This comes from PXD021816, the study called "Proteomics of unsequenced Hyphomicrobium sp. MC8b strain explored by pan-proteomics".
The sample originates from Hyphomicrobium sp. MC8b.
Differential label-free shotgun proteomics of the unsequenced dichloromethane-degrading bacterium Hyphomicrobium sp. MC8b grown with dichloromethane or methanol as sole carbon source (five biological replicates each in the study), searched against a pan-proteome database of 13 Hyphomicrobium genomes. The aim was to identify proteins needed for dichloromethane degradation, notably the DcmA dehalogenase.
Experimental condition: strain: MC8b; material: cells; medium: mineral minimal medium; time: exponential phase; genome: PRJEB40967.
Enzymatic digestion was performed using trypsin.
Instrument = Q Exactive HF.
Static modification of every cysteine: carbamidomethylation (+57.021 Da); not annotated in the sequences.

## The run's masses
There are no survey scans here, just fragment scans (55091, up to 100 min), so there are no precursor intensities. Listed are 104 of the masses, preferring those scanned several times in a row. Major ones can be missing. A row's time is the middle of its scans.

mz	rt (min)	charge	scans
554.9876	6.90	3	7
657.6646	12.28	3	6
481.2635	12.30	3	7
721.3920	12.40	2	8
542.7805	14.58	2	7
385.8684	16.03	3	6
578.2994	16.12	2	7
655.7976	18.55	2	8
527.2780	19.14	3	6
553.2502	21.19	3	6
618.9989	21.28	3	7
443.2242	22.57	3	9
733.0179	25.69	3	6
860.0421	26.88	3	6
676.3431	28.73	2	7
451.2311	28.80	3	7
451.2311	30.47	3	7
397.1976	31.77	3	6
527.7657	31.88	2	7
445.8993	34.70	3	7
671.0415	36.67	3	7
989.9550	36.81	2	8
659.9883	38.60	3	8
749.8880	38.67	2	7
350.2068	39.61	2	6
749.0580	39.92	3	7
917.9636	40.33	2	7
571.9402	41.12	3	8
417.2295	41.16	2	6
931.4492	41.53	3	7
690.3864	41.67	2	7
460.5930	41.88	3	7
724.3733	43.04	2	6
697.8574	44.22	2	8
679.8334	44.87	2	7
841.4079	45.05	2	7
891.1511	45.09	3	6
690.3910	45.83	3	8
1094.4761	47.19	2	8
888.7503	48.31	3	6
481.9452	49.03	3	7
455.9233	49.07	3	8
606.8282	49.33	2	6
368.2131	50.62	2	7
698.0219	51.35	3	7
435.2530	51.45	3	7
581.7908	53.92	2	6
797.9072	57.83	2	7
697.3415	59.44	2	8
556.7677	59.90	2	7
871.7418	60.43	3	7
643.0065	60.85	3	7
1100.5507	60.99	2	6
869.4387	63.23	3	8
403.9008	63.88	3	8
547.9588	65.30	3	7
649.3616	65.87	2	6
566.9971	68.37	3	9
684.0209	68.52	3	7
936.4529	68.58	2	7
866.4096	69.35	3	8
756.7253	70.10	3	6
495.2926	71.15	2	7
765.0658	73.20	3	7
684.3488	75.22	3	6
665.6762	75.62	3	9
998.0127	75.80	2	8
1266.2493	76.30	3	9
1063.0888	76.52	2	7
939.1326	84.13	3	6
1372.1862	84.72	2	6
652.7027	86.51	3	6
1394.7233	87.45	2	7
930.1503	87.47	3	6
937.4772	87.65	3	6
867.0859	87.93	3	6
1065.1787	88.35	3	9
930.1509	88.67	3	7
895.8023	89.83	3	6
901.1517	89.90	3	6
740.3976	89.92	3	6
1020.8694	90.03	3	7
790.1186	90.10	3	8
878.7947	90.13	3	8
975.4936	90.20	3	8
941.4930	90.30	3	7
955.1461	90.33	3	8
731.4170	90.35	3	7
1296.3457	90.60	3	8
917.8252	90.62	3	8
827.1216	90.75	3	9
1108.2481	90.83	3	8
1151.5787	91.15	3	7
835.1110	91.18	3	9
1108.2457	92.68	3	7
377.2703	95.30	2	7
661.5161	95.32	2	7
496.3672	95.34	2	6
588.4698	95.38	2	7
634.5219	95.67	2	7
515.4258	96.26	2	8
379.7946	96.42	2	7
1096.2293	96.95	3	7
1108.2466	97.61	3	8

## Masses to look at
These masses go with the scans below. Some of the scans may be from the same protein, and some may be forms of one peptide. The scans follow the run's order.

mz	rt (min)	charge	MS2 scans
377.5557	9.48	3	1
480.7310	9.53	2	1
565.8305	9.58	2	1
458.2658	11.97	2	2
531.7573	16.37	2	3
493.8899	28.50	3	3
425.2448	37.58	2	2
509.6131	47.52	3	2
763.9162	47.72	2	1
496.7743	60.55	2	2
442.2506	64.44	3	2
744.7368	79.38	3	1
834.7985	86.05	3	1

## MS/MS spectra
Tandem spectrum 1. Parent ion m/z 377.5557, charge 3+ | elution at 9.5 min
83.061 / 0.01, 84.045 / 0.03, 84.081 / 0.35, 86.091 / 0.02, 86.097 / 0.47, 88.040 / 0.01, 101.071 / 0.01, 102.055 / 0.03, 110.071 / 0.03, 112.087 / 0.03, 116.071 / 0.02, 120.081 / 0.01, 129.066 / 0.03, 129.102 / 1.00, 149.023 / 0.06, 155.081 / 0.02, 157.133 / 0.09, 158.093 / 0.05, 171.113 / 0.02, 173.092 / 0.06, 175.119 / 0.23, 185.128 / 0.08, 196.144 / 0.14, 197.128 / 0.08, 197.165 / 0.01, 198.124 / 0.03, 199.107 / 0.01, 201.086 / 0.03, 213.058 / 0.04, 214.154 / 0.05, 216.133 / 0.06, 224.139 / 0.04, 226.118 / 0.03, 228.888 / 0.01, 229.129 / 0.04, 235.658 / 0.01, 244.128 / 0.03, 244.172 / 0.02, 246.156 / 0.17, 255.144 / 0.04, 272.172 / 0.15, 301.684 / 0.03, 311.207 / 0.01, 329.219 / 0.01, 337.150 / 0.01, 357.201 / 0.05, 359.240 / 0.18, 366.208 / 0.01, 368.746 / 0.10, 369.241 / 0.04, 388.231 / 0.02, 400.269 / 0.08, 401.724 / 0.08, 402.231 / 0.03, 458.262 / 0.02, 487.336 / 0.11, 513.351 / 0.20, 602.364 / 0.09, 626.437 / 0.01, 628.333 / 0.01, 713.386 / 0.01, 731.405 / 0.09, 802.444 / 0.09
Shortlist:
1. SKIAEDKIAR (99%)
Ion assignments:
83.061 / 0.01 [unknown], 84.045 / 0.03 [immonium E-H2O], 84.081 / 0.35 [immonium K-NH3], 86.091 / 0.02 [unknown], 86.097 / 0.47 [immonium L/I], 88.040 / 0.01 [immonium D], 101.071 / 0.01 [unknown], 102.055 / 0.03 [immonium E], 110.071 / 0.03 [unknown], 112.087 / 0.03 [immonium R-NH3], 116.071 / 0.02 [unknown], 120.081 / 0.01 [unknown], 129.066 / 0.03 [unknown], 129.102 / 1.00 [unknown], 149.023 / 0.06 [unknown], 155.081 / 0.02 [unknown], 157.133 / 0.09 [unknown], 158.093 / 0.05 [y1-NH3], 171.113 / 0.02 [unknown], 173.092 / 0.06 [unknown], 175.119 / 0.23 [y1], 185.128 / 0.08 [unknown], 196.144 / 0.14 [unknown], 197.128 / 0.08 [unknown], 197.165 / 0.01 [unknown], 198.124 / 0.03 [b2-H2O], 199.107 / 0.01 [b2-NH3], 201.086 / 0.03 [unknown], 213.058 / 0.04 [unknown], 214.154 / 0.05 [unknown], 216.133 / 0.06 [b2], 224.139 / 0.04 [unknown], 226.118 / 0.03 [unknown], 228.888 / 0.01 [unknown], 229.129 / 0.04 [y2-NH3], 235.658 / 0.01 [y4-NH3 2+], 244.128 / 0.03 [unknown], 244.172 / 0.02 [y4 2+], 246.156 / 0.17 [y2], 255.144 / 0.04 [unknown], 272.172 / 0.15 [unknown], 301.684 / 0.03 [y5 2+], 311.207 / 0.01 [b3-H2O], 329.219 / 0.01 [b3], 337.150 / 0.01 [unknown], 357.201 / 0.05 [y6-H2O 2+], 359.240 / 0.18 [y3], 366.208 / 0.01 [y6 2+], 368.746 / 0.10 [unknown], 369.241 / 0.04 [unknown], 388.231 / 0.02 [unknown], 400.269 / 0.08 [unknown], 401.724 / 0.08 [y7 2+], 402.231 / 0.03 [unknown], 458.262 / 0.02 [y8 2+], 487.336 / 0.11 [y4], 513.351 / 0.20 [unknown], 602.364 / 0.09 [y5], 626.437 / 0.01 [unknown], 628.333 / 0.01 [unknown], 713.386 / 0.01 [y6-H2O], 731.405 / 0.09 [y6], 802.444 / 0.09 [y7]

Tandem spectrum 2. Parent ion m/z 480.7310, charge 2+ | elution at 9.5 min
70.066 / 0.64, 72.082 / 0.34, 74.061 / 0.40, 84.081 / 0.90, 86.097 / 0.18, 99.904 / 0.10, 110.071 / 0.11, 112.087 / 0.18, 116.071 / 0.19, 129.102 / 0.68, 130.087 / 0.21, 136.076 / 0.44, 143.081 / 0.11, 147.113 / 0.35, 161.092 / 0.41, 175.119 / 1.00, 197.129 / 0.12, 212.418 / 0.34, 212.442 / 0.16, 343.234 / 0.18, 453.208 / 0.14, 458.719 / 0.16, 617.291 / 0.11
Shortlist: not identified

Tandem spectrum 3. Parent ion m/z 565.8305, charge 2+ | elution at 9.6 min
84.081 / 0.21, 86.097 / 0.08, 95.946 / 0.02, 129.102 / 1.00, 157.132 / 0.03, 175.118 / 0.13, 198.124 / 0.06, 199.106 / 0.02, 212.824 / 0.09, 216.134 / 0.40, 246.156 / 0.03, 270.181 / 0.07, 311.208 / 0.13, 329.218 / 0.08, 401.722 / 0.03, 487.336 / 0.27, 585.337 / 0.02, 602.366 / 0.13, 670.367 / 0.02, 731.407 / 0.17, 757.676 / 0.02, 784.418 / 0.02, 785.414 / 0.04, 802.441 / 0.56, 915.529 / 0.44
Same neutral mass as scan 1, at another charge and at about the same time. Recurring here: scan 1's b3, y1, y2, y4, y5, y6, y7 and y7 2+.
Shortlist:
1. SKIAEDKIAR (99%)
Ion assignments:
84.081 / 0.21 [immonium K-NH3], 86.097 / 0.08 [immonium L/I], 95.946 / 0.02 [unknown], 129.102 / 1.00 [unknown], 157.132 / 0.03 [unknown], 175.118 / 0.13 [y1], 198.124 / 0.06 [b2-H2O], 199.106 / 0.02 [b2-NH3], 212.824 / 0.09 [unknown], 216.134 / 0.40 [b2], 246.156 / 0.03 [y2], 270.181 / 0.07 [unknown], 311.208 / 0.13 [b3-H2O], 329.218 / 0.08 [b3], 401.722 / 0.03 [y7 2+], 487.336 / 0.27 [y4], 585.337 / 0.02 [y5-NH3], 602.366 / 0.13 [y5], 670.367 / 0.02 [unknown], 731.407 / 0.17 [y6], 757.676 / 0.02 [unknown], 784.418 / 0.02 [unknown], 785.414 / 0.04 [y7-NH3], 802.441 / 0.56 [y7], 915.529 / 0.44 [y8]

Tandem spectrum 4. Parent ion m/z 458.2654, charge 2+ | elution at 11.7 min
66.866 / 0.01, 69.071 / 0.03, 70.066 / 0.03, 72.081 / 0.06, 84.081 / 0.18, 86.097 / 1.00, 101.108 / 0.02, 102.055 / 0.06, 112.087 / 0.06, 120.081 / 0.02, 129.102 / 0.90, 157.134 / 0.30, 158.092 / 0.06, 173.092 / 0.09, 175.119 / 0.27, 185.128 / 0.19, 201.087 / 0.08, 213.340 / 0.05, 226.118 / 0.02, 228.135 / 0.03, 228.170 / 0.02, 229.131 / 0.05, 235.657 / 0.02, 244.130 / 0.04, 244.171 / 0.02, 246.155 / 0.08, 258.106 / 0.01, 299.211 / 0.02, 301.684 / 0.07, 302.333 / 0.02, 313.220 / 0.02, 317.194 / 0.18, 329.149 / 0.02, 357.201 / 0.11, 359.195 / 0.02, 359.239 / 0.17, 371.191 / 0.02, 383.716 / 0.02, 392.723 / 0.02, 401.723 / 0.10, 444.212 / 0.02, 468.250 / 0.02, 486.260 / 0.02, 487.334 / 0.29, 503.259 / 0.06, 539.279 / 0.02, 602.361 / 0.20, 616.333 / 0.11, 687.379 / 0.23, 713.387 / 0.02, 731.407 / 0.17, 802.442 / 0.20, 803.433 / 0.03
Against scan 1, this peptide measures about 215.13 Da lighter. Recurring here: scan 1's y3, y4, y4 2+, y5, y5 2+, y6, y7 and y7 2+.
Shortlist:
1. IAEDKIAR (99%)
Ion assignments:
66.866 / 0.01 [unknown], 69.071 / 0.03 [unknown], 70.066 / 0.03 [unknown], 72.081 / 0.06 [unknown], 84.081 / 0.18 [immonium K-NH3], 86.097 / 1.00 [immonium L/I], 101.108 / 0.02 [immonium K], 102.055 / 0.06 [immonium E], 112.087 / 0.06 [immonium R-NH3], 120.081 / 0.02 [unknown], 129.102 / 0.90 [unknown], 157.134 / 0.30 [a2], 158.092 / 0.06 [y1-NH3], 173.092 / 0.09 [int. AE-CO], 175.119 / 0.27 [y1], 185.128 / 0.19 [b2], 201.087 / 0.08 [int. AE], 213.340 / 0.05 [unknown], 226.118 / 0.02 [unknown], 228.135 / 0.03 [unknown], 228.170 / 0.02 [unknown], 229.131 / 0.05 [y2-NH3], 235.657 / 0.02 [y4-NH3 2+], 244.130 / 0.04 [int. DK], 244.171 / 0.02 [y4 2+], 246.155 / 0.08 [y2], 258.106 / 0.01 [unknown], 299.211 / 0.02 [unknown], 301.684 / 0.07 [y5 2+], 302.333 / 0.02 [unknown], 313.220 / 0.02 [unknown], 317.194 / 0.18 [unknown], 329.149 / 0.02 [unknown], 357.201 / 0.11 [y6-H2O 2+], 359.195 / 0.02 [unknown], 359.239 / 0.17 [y3], 371.191 / 0.02 [unknown], 383.716 / 0.02 [unknown], 392.723 / 0.02 [y7-H2O 2+], 401.723 / 0.10 [y7 2+], 444.212 / 0.02 [unknown], 468.250 / 0.02 [unknown], 486.260 / 0.02 [unknown], 487.334 / 0.29 [y4], 503.259 / 0.06 [unknown], 539.279 / 0.02 [b5-H2O], 602.361 / 0.20 [y5], 616.333 / 0.11 [unknown], 687.379 / 0.23 [unknown], 713.387 / 0.02 [y6-H2O], 731.407 / 0.17 [y6], 802.442 / 0.20 [y7], 803.433 / 0.03 [unknown]

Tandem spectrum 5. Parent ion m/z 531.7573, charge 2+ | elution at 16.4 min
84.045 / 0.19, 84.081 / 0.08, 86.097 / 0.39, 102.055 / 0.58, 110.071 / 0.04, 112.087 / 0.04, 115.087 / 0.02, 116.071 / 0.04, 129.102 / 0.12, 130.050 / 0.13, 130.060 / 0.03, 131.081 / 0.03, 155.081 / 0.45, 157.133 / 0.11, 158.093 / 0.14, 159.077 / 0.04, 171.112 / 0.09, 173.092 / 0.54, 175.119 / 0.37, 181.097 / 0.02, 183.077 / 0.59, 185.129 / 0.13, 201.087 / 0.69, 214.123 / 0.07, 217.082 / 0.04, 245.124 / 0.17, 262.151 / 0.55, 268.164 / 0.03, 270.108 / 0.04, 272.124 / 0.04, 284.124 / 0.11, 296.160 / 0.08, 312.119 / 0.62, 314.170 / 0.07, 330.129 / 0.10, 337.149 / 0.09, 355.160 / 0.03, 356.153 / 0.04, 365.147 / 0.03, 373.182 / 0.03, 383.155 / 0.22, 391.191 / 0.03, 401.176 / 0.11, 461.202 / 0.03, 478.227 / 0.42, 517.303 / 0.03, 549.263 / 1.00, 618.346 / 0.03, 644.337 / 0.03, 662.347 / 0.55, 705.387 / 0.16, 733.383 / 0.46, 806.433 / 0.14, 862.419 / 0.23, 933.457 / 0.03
Shortlist:
1. EAEALATDSR (99%)
Ion assignments:
84.045 / 0.19 [immonium E-H2O], 84.081 / 0.08 [unknown], 86.097 / 0.39 [immonium L/I], 102.055 / 0.58 [a1], 110.071 / 0.04 [unknown], 112.087 / 0.04 [immonium R-NH3], 115.087 / 0.02 [unknown], 116.071 / 0.04 [unknown], 129.102 / 0.12 [unknown], 130.050 / 0.13 [unknown], 130.060 / 0.03 [unknown], 131.081 / 0.03 [unknown], 155.081 / 0.45 [unknown], 157.133 / 0.11 [int. AL-CO], 158.093 / 0.14 [y1-NH3], 159.077 / 0.04 [unknown], 171.112 / 0.09 [unknown], 173.092 / 0.54 [a2], 175.119 / 0.37 [y1], 181.097 / 0.02 [unknown], 183.077 / 0.59 [b2-H2O], 185.129 / 0.13 [int. AL], 201.087 / 0.69 [b2], 214.123 / 0.07 [unknown], 217.082 / 0.04 [int. TD], 245.124 / 0.17 [y2-NH3], 262.151 / 0.55 [y2], 268.164 / 0.03 [unknown], 270.108 / 0.04 [unknown], 272.124 / 0.04 [int. AEA], 284.124 / 0.11 [unknown], 296.160 / 0.08 [int. EAL-H2O], 312.119 / 0.62 [b3-H2O], 314.170 / 0.07 [int. EAL], 330.129 / 0.10 [b3], 337.149 / 0.09 [unknown], 355.160 / 0.03 [unknown], 356.153 / 0.04 [unknown], 365.147 / 0.03 [unknown], 373.182 / 0.03 [unknown], 383.155 / 0.22 [b4-H2O], 391.191 / 0.03 [unknown], 401.176 / 0.11 [unknown], 461.202 / 0.03 [y4-NH3], 478.227 / 0.42 [y4], 517.303 / 0.03 [unknown], 549.263 / 1.00 [y5], 618.346 / 0.03 [unknown], 644.337 / 0.03 [y6-H2O], 662.347 / 0.55 [y6], 705.387 / 0.16 [unknown], 733.383 / 0.46 [y7], 806.433 / 0.14 [unknown], 862.419 / 0.23 [y8], 933.457 / 0.03 [y9]

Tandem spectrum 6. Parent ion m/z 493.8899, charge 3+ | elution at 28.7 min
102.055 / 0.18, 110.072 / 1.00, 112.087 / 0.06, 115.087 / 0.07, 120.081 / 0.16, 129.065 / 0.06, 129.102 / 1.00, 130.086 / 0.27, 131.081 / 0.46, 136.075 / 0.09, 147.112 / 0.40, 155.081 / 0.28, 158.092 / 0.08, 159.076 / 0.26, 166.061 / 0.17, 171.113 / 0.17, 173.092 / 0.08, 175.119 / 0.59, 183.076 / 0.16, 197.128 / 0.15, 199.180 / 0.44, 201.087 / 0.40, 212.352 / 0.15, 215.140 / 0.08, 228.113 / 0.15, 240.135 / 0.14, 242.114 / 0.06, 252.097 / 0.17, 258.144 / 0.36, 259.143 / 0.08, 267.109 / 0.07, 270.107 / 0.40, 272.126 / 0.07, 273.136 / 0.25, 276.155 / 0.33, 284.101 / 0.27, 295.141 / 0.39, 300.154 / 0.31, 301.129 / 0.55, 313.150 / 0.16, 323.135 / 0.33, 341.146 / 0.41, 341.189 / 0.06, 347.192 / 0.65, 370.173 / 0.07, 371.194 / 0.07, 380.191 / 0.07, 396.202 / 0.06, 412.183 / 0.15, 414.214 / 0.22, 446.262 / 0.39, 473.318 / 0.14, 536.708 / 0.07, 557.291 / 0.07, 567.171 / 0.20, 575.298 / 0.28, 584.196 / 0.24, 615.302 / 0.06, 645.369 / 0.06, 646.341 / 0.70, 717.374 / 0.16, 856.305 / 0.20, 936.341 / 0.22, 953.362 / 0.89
Shortlist: unassigned

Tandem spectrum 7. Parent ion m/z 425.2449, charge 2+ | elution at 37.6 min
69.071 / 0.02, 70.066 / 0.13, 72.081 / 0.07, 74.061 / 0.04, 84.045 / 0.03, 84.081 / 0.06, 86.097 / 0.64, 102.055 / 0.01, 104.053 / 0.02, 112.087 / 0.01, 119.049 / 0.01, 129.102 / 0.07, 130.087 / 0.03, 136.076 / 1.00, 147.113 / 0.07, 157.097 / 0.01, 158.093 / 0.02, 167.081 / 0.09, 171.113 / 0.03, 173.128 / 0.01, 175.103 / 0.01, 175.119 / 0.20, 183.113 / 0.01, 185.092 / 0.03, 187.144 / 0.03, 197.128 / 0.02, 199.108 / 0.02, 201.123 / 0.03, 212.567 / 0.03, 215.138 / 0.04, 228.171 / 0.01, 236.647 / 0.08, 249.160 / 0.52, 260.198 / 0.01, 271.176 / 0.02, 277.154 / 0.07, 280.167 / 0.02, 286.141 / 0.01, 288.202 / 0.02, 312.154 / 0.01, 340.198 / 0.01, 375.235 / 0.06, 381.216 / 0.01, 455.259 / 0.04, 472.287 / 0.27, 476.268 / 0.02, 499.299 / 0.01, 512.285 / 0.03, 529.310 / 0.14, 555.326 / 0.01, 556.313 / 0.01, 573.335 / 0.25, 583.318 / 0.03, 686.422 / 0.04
Shortlist:
1. YLTPSLR (50%)
2. YITPSLR (50%)
I/L variants: identical fragment masses.
Ion assignments under the best match:
69.071 / 0.02 [unknown], 70.066 / 0.13 [immonium P], 72.081 / 0.07 [unknown], 74.061 / 0.04 [immonium T], 84.045 / 0.03 [unknown], 84.081 / 0.06 [unknown], 86.097 / 0.64 [immonium L/I], 102.055 / 0.01 [unknown], 104.053 / 0.02 [unknown], 112.087 / 0.01 [immonium R-NH3], 119.049 / 0.01 [unknown], 129.102 / 0.07 [unknown], 130.087 / 0.03 [unknown], 136.076 / 1.00 [immonium Y], 147.113 / 0.07 [unknown], 157.097 / 0.01 [int. PS-CO], 158.093 / 0.02 [y1-NH3], 167.081 / 0.09 [int. PS-H2O], 171.113 / 0.03 [int. TP-CO], 173.128 / 0.01 [int. SL-CO], 175.103 / 0.01 [unknown], 175.119 / 0.20 [y1], 183.113 / 0.01 [int. SL-H2O], 185.092 / 0.03 [int. PS], 187.144 / 0.03 [int. LT-CO], 197.128 / 0.02 [int. LT-H2O], 199.108 / 0.02 [int. TP], 201.123 / 0.03 [int. SL], 212.567 / 0.03 [unknown], 215.138 / 0.04 [int. LT], 228.171 / 0.01 [unknown], 236.647 / 0.08 [y4 2+], 249.160 / 0.52 [a2], 260.198 / 0.01 [unknown], 271.176 / 0.02 [y2-NH3], 277.154 / 0.07 [b2], 280.167 / 0.02 [unknown], 286.141 / 0.01 [int. TPS], 288.202 / 0.02 [y2], 312.154 / 0.01 [unknown], 340.198 / 0.01 [unknown], 375.235 / 0.06 [y3], 381.216 / 0.01 [unknown], 455.259 / 0.04 [y4-NH3], 472.287 / 0.27 [y4], 476.268 / 0.02 [unknown], 499.299 / 0.01 [unknown], 512.285 / 0.03 [unknown], 529.310 / 0.14 [unknown], 555.326 / 0.01 [y5-H2O], 556.313 / 0.01 [y5-NH3], 573.335 / 0.25 [y5], 583.318 / 0.03 [unknown], 686.422 / 0.04 [y6]

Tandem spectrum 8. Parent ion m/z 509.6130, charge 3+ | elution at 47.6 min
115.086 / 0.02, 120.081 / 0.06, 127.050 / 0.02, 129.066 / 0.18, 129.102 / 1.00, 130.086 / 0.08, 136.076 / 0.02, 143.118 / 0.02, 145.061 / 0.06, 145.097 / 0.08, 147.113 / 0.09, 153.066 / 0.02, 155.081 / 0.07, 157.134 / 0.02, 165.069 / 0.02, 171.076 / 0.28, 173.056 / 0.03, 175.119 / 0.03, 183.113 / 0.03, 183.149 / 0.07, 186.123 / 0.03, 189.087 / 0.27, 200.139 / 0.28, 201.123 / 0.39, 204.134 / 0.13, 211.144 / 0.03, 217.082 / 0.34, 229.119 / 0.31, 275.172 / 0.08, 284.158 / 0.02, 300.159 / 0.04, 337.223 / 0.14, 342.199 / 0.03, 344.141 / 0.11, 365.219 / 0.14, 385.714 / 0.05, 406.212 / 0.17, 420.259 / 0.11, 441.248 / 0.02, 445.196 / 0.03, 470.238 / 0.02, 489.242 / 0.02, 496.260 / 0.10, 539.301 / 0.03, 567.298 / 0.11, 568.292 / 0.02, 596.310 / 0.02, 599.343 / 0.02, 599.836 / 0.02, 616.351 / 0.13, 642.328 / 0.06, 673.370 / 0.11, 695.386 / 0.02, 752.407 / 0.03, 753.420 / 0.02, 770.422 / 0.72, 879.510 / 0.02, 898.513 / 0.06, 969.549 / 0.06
Shortlist:
1. TDIDIAKPGPIMAGK (99%)
Ion assignments:
115.086 / 0.02 [unknown], 120.081 / 0.06 [unknown], 127.050 / 0.02 [unknown], 129.066 / 0.18 [unknown], 129.102 / 1.00 [y1-H2O], 130.086 / 0.08 [y1-NH3], 136.076 / 0.02 [unknown], 143.118 / 0.02 [unknown], 145.061 / 0.06 [unknown], 145.097 / 0.08 [unknown], 147.113 / 0.09 [y1], 153.066 / 0.02 [unknown], 155.081 / 0.07 [unknown], 157.134 / 0.02 [unknown], 165.069 / 0.02 [unknown], 171.076 / 0.28 [unknown], 173.056 / 0.03 [unknown], 175.119 / 0.03 [unknown], 183.113 / 0.03 [unknown], 183.149 / 0.07 [unknown], 186.123 / 0.03 [y2-H2O], 189.087 / 0.27 [a2], 200.139 / 0.28 [unknown], 201.123 / 0.39 [unknown], 204.134 / 0.13 [y2], 211.144 / 0.03 [unknown], 217.082 / 0.34 [b2], 229.119 / 0.31 [unknown], 275.172 / 0.08 [y3], 284.158 / 0.02 [unknown], 300.159 / 0.04 [unknown], 337.223 / 0.14 [unknown], 342.199 / 0.03 [int. IDI], 344.141 / 0.11 [unknown], 365.219 / 0.14 [int. PGPI], 385.714 / 0.05 [y8 2+], 406.212 / 0.17 [y4], 420.259 / 0.11 [unknown], 441.248 / 0.02 [y9-NH3 2+], 445.196 / 0.03 [b4], 470.238 / 0.02 [unknown], 489.242 / 0.02 [unknown], 496.260 / 0.10 [b10-NH3 2+], 539.301 / 0.03 [unknown], 567.298 / 0.11 [int. PGPIMA], 568.292 / 0.02 [unknown], 596.310 / 0.02 [unknown], 599.343 / 0.02 [unknown], 599.836 / 0.02 [unknown], 616.351 / 0.13 [y6], 642.328 / 0.06 [unknown], 673.370 / 0.11 [y7], 695.386 / 0.02 [unknown], 752.407 / 0.03 [unknown], 753.420 / 0.02 [unknown], 770.422 / 0.72 [y8], 879.510 / 0.02 [unknown], 898.513 / 0.06 [y9], 969.549 / 0.06 [y10]

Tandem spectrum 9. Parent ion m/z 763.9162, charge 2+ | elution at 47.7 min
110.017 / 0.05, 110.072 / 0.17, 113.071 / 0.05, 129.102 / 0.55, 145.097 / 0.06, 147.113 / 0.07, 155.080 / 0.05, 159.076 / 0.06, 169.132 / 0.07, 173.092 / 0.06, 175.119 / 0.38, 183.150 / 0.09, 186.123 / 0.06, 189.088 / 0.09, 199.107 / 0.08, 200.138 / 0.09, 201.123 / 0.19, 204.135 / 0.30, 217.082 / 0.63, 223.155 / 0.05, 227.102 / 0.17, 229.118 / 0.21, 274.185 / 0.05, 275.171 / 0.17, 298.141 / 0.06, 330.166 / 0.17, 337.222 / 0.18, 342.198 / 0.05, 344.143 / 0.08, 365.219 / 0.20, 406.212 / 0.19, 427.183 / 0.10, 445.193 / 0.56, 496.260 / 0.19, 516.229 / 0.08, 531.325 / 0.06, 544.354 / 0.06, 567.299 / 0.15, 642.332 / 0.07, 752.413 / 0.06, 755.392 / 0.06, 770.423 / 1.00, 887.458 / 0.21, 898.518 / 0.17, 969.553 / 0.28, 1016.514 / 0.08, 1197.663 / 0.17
The same neutral mass as scan 8, at another charge and at about the same time. The peaks in common include scan 8's b4, y1, y2, y3, y4, y8, y9 and y10.
Shortlist:
1. TDIDIAKPGPIMAGK (99%)
Ion assignments:
110.017 / 0.05 [unknown], 110.072 / 0.17 [unknown], 113.071 / 0.05 [unknown], 129.102 / 0.55 [y1-H2O], 145.097 / 0.06 [unknown], 147.113 / 0.07 [y1], 155.080 / 0.05 [int. PG], 159.076 / 0.06 [unknown], 169.132 / 0.07 [unknown], 173.092 / 0.06 [unknown], 175.119 / 0.38 [unknown], 183.150 / 0.09 [unknown], 186.123 / 0.06 [y2-H2O], 189.088 / 0.09 [a2], 199.107 / 0.08 [unknown], 200.138 / 0.09 [int. AK], 201.123 / 0.19 [int. DI-CO], 204.135 / 0.30 [y2], 217.082 / 0.63 [b2], 223.155 / 0.05 [unknown], 227.102 / 0.17 [unknown], 229.118 / 0.21 [int. DI], 274.185 / 0.05 [unknown], 275.171 / 0.17 [y3], 298.141 / 0.06 [unknown], 330.166 / 0.17 [b3], 337.222 / 0.18 [unknown], 342.198 / 0.05 [unknown], 344.143 / 0.08 [int. DID], 365.219 / 0.20 [int. PGPI], 406.212 / 0.19 [y4], 427.183 / 0.10 [b4-H2O], 445.193 / 0.56 [b4], 496.260 / 0.19 [b10-NH3 2+], 516.229 / 0.08 [unknown], 531.325 / 0.06 [unknown], 544.354 / 0.06 [unknown], 567.299 / 0.15 [int. PGPIMA], 642.332 / 0.07 [unknown], 752.413 / 0.06 [unknown], 755.392 / 0.06 [unknown], 770.423 / 1.00 [y8], 887.458 / 0.21 [unknown], 898.518 / 0.17 [y9], 969.553 / 0.28 [y10], 1016.514 / 0.08 [unknown], 1197.663 / 0.17 [y12]

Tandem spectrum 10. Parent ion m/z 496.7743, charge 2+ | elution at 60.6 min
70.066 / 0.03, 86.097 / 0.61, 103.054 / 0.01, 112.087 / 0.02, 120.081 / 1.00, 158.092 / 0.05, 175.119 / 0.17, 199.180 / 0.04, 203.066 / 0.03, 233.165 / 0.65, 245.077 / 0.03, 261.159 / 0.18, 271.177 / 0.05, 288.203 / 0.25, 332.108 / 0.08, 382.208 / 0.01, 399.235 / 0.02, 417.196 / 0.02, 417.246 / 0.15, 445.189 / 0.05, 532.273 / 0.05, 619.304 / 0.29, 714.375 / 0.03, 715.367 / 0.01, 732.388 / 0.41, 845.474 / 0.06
Shortlist:
1. FLISDEIR (99%)
Ion assignments:
70.066 / 0.03 [unknown], 86.097 / 0.61 [immonium L/I], 103.054 / 0.01 [unknown], 112.087 / 0.02 [immonium R-NH3], 120.081 / 1.00 [immonium F], 158.092 / 0.05 [y1-NH3], 175.119 / 0.17 [y1], 199.180 / 0.04 [unknown], 203.066 / 0.03 [int. SD], 233.165 / 0.65 [a2], 245.077 / 0.03 [int. DE], 261.159 / 0.18 [b2], 271.177 / 0.05 [y2-NH3], 288.203 / 0.25 [y2], 332.108 / 0.08 [int. SDE], 382.208 / 0.01 [unknown], 399.235 / 0.02 [y3-H2O], 417.196 / 0.02 [unknown], 417.246 / 0.15 [y3], 445.189 / 0.05 [int. ISDE], 532.273 / 0.05 [y4], 619.304 / 0.29 [y5], 714.375 / 0.03 [y6-H2O], 715.367 / 0.01 [y6-NH3], 732.388 / 0.41 [y6], 845.474 / 0.06 [y7]

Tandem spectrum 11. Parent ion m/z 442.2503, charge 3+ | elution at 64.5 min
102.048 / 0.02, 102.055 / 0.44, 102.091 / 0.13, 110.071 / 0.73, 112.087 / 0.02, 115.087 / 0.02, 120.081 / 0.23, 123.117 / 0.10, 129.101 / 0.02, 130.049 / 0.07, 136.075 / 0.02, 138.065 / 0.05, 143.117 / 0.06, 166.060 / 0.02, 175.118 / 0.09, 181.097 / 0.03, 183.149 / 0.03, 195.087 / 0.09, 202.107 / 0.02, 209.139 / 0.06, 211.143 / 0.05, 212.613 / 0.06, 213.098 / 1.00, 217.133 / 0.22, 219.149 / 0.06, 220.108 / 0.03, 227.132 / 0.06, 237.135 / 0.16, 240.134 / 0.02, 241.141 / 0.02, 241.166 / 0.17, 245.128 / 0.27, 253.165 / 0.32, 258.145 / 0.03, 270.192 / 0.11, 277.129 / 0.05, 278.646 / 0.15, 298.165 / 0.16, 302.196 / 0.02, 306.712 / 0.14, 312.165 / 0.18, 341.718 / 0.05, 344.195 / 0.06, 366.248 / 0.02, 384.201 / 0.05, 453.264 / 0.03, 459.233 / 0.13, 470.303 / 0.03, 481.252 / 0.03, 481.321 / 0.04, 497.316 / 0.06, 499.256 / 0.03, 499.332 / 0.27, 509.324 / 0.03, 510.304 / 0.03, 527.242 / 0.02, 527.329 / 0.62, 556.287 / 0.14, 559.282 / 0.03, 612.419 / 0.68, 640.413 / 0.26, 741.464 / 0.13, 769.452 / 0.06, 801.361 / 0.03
Shortlist:
1. LRLSGLEPFVHG (99%)
Ion assignments:
102.048 / 0.02 [unknown], 102.055 / 0.44 [immonium E], 102.091 / 0.13 [unknown], 110.071 / 0.73 [immonium H], 112.087 / 0.02 [immonium R-NH3], 115.087 / 0.02 [unknown], 120.081 / 0.23 [immonium F], 123.117 / 0.10 [unknown], 129.101 / 0.02 [unknown], 130.049 / 0.07 [unknown], 136.075 / 0.02 [unknown], 138.065 / 0.05 [unknown], 143.117 / 0.06 [unknown], 166.060 / 0.02 [unknown], 175.118 / 0.09 [unknown], 181.097 / 0.03 [unknown], 183.149 / 0.03 [unknown], 195.087 / 0.09 [y2-H2O], 202.107 / 0.02 [unknown], 209.139 / 0.06 [int. VH-CO], 211.143 / 0.05 [unknown], 212.613 / 0.06 [unknown], 213.098 / 1.00 [y2], 217.133 / 0.22 [int. PF-CO], 219.149 / 0.06 [unknown], 220.108 / 0.03 [unknown], 227.132 / 0.06 [unknown], 237.135 / 0.16 [int. VH], 240.134 / 0.02 [int. LSG-H2O], 241.141 / 0.02 [unknown], 241.166 / 0.17 [unknown], 245.128 / 0.27 [int. PF], 253.165 / 0.32 [b2-NH3], 258.145 / 0.03 [int. LSG], 270.192 / 0.11 [b2], 277.129 / 0.05 [unknown], 278.646 / 0.15 [y5 2+], 298.165 / 0.16 [unknown], 302.196 / 0.02 [unknown], 306.712 / 0.14 [unknown], 312.165 / 0.18 [y3], 341.718 / 0.05 [unknown], 344.195 / 0.06 [int. PFV], 366.248 / 0.02 [b3-NH3], 384.201 / 0.05 [int. FVH], 453.264 / 0.03 [unknown], 459.233 / 0.13 [y4], 470.303 / 0.03 [b4], 481.252 / 0.03 [int. PFVH], 481.321 / 0.04 [unknown], 497.316 / 0.06 [unknown], 499.256 / 0.03 [unknown], 499.332 / 0.27 [a5], 509.324 / 0.03 [b5-H2O], 510.304 / 0.03 [b5-NH3], 527.242 / 0.02 [unknown], 527.329 / 0.62 [b5], 556.287 / 0.14 [y5], 559.282 / 0.03 [unknown], 612.419 / 0.68 [a6], 640.413 / 0.26 [b6], 741.464 / 0.13 [a7], 769.452 / 0.06 [b7], 801.361 / 0.03 [unknown]

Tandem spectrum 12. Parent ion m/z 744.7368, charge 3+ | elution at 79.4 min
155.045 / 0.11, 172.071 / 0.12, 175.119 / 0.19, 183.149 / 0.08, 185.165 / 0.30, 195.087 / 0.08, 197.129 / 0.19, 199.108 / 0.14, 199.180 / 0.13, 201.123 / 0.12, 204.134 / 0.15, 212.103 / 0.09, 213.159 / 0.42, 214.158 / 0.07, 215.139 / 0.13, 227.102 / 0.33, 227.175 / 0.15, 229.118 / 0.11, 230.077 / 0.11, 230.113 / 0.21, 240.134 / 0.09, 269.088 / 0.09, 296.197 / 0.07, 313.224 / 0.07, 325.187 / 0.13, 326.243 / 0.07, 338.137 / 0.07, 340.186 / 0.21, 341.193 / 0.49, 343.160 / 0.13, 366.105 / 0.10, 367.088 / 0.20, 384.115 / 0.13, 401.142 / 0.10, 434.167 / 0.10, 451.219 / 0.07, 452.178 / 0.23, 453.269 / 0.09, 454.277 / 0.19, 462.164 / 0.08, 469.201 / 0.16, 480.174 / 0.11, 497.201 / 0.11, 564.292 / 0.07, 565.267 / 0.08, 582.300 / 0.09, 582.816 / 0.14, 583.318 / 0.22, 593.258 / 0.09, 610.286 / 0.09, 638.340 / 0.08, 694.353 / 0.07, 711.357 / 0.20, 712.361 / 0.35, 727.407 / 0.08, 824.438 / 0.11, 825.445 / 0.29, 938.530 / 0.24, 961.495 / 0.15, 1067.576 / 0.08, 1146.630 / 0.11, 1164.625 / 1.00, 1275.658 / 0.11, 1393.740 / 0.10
Shortlist:
1. GNNDLLVLTQPEIIQ[Deamidated]EIHGK (99%)
Ion assignments:
155.045 / 0.11 [b2-NH3], 172.071 / 0.12 [b2], 175.119 / 0.19 [unknown], 183.149 / 0.08 [unknown], 185.165 / 0.30 [int. LV-CO], 195.087 / 0.08 [int. HG], 197.129 / 0.19 [int. LT-H2O], 199.108 / 0.14 [int. PE-CO], 199.180 / 0.13 [int. LL-CO], 201.123 / 0.12 [int. DL-CO], 204.134 / 0.15 [y2], 212.103 / 0.09 [int. TQ-H2O], 213.159 / 0.42 [int. LV], 214.158 / 0.07 [unknown], 215.139 / 0.13 [int. LT], 227.102 / 0.33 [int. PE], 227.175 / 0.15 [int. LL], 229.118 / 0.11 [int. DL], 230.077 / 0.11 [int. ND], 230.113 / 0.21 [int. TQ], 240.134 / 0.09 [unknown], 269.088 / 0.09 [b3-NH3], 296.197 / 0.07 [unknown], 313.224 / 0.07 [unknown], 325.187 / 0.13 [unknown], 326.243 / 0.07 [int. LLV], 338.137 / 0.07 [unknown], 340.186 / 0.21 [int. PEI], 341.193 / 0.49 [y3], 343.160 / 0.13 [int. NDL], 366.105 / 0.10 [unknown], 367.088 / 0.20 [unknown], 384.115 / 0.13 [b4-NH3], 401.142 / 0.10 [b4], 434.167 / 0.10 [unknown], 451.219 / 0.07 [unknown], 452.178 / 0.23 [unknown], 453.269 / 0.09 [int. PEII], 454.277 / 0.19 [y4], 462.164 / 0.08 [unknown], 469.201 / 0.16 [unknown], 480.174 / 0.11 [unknown], 497.201 / 0.11 [b5-NH3], 564.292 / 0.07 [unknown], 565.267 / 0.08 [unknown], 582.300 / 0.09 [unknown], 582.816 / 0.14 [y10 2+], 583.318 / 0.22 [y5], 593.258 / 0.09 [unknown], 610.286 / 0.09 [b6-NH3], 638.340 / 0.08 [unknown], 694.353 / 0.07 [y6-H2O], 711.357 / 0.20 [int. PEIIQ[Deamidated]E], 712.361 / 0.35 [y6], 727.407 / 0.08 [unknown], 824.438 / 0.11 [unknown], 825.445 / 0.29 [y7], 938.530 / 0.24 [y8], 961.495 / 0.15 [unknown], 1067.576 / 0.08 [y9], 1146.630 / 0.11 [unknown], 1164.625 / 1.00 [y10], 1275.658 / 0.11 [y11-NH3], 1393.740 / 0.10 [y12]

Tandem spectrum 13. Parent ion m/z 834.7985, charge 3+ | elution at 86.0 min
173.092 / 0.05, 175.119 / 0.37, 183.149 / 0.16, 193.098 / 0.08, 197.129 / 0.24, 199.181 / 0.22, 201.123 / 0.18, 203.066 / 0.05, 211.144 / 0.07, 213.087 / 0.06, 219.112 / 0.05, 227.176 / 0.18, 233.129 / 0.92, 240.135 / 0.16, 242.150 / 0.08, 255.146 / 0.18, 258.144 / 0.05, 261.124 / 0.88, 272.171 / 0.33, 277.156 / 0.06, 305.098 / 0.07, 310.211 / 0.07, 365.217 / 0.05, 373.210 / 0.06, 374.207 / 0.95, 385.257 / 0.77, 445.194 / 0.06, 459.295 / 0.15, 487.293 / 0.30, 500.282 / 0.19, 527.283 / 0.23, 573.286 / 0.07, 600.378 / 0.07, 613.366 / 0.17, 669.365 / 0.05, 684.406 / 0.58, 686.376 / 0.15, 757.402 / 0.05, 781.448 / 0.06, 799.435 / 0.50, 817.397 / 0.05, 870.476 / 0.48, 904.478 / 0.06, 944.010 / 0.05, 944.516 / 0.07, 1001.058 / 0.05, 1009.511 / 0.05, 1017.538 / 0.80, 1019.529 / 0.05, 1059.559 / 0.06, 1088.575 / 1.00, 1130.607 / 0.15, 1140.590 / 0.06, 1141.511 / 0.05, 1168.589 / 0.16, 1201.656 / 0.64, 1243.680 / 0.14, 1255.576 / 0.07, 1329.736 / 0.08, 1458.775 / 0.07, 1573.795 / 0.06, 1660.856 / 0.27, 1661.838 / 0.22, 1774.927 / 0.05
Shortlist:
1. AGIPYLLLSDEDLAFADALKLPR at M+1 (85%)
Ion assignments:
173.092 / 0.05 [unknown], 175.119 / 0.37 [y1], 183.149 / 0.16 [unknown], 193.098 / 0.08 [unknown], 197.129 / 0.24 [unknown], 199.181 / 0.22 [unknown], 201.123 / 0.18 [unknown], 203.066 / 0.05 [unknown], 211.144 / 0.07 [unknown], 213.087 / 0.06 [unknown], 219.112 / 0.05 [unknown], 227.176 / 0.18 [unknown], 233.129 / 0.92 [unknown], 240.135 / 0.16 [unknown], 242.150 / 0.08 [b3], 255.146 / 0.18 [y2-NH3], 258.144 / 0.05 [unknown], 261.124 / 0.88 [unknown], 272.171 / 0.33 [y2], 277.156 / 0.06 [unknown], 305.098 / 0.07 [unknown], 310.211 / 0.07 [unknown], 365.217 / 0.05 [unknown], 373.210 / 0.06 [unknown], 374.207 / 0.95 [unknown], 385.257 / 0.77 [y3], 445.194 / 0.06 [unknown], 459.295 / 0.15 [unknown], 487.293 / 0.30 [unknown], 500.282 / 0.19 [unknown], 527.283 / 0.23 [unknown], 573.286 / 0.07 [unknown], 600.378 / 0.07 [unknown], 613.366 / 0.17 [unknown], 669.365 / 0.05 [unknown], 684.406 / 0.58 [unknown], 686.376 / 0.15 [unknown], 757.402 / 0.05 [unknown], 781.448 / 0.06 [unknown], 799.435 / 0.50 [unknown], 817.397 / 0.05 [unknown], 870.476 / 0.48 [unknown], 904.478 / 0.06 [unknown], 944.010 / 0.05 [y17 2+], 944.516 / 0.07 [y17 2+ M+1], 1001.058 / 0.05 [unknown], 1009.511 / 0.05 [unknown], 1017.538 / 0.80 [unknown], 1019.529 / 0.05 [unknown], 1059.559 / 0.06 [unknown], 1088.575 / 1.00 [unknown], 1130.607 / 0.15 [y20 2+], 1140.590 / 0.06 [unknown], 1141.511 / 0.05 [unknown], 1168.589 / 0.16 [unknown], 1201.656 / 0.64 [unknown], 1243.680 / 0.14 [unknown], 1255.576 / 0.07 [unknown], 1329.736 / 0.08 [y12], 1458.775 / 0.07 [y13], 1573.795 / 0.06 [y14], 1660.856 / 0.27 [y15], 1661.838 / 0.22 [unknown], 1774.927 / 0.05 [unknown]

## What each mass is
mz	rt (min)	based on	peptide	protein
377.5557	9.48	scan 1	SKIAEDKIAR	atpF
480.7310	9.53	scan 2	unlabelled	-
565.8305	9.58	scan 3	SKIAEDKIAR	atpF
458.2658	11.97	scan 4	IAEDKIAR	atpF
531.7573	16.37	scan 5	EAEALATDSR	atpF
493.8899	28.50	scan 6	unlabelled	-
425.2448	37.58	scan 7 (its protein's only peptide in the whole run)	YLTPSLR (I or L uncertain)	Opacity protein (A0A1I7MZS5) (rests on one peptide)
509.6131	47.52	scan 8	TDIDIAKPGPIMAGK	-
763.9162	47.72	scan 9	TDIDIAKPGPIMAGK	-
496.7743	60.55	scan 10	FLISDEIR	-
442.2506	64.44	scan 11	LRLSGLEPFVHG	Methionine synthase (A0A1I7NWN2)
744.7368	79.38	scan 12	GNNDLLVLTQPEIIQ[Deamidated]EIHGK	Methionine synthase (A0A1I7NWN2)
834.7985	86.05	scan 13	AGIPYLLLSDEDLAFADALKLPR at M+1	-

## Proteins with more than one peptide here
- Scans 1, 3, 4 and 5: 3 peptides of ATP synthase subunit b (atpF, A0A1I7NQB5, Hyphomicrobium facile). These scans cover residues 84-93 and 104-113 of its 163 residues.
- Scans 11 and 12: 2 peptides of Methionine synthase (SAMN04488557_4056, A0A1I7NWN2, Hyphomicrobium facile). These scans cover residues 53-72 and 342-353 of its 353 residues.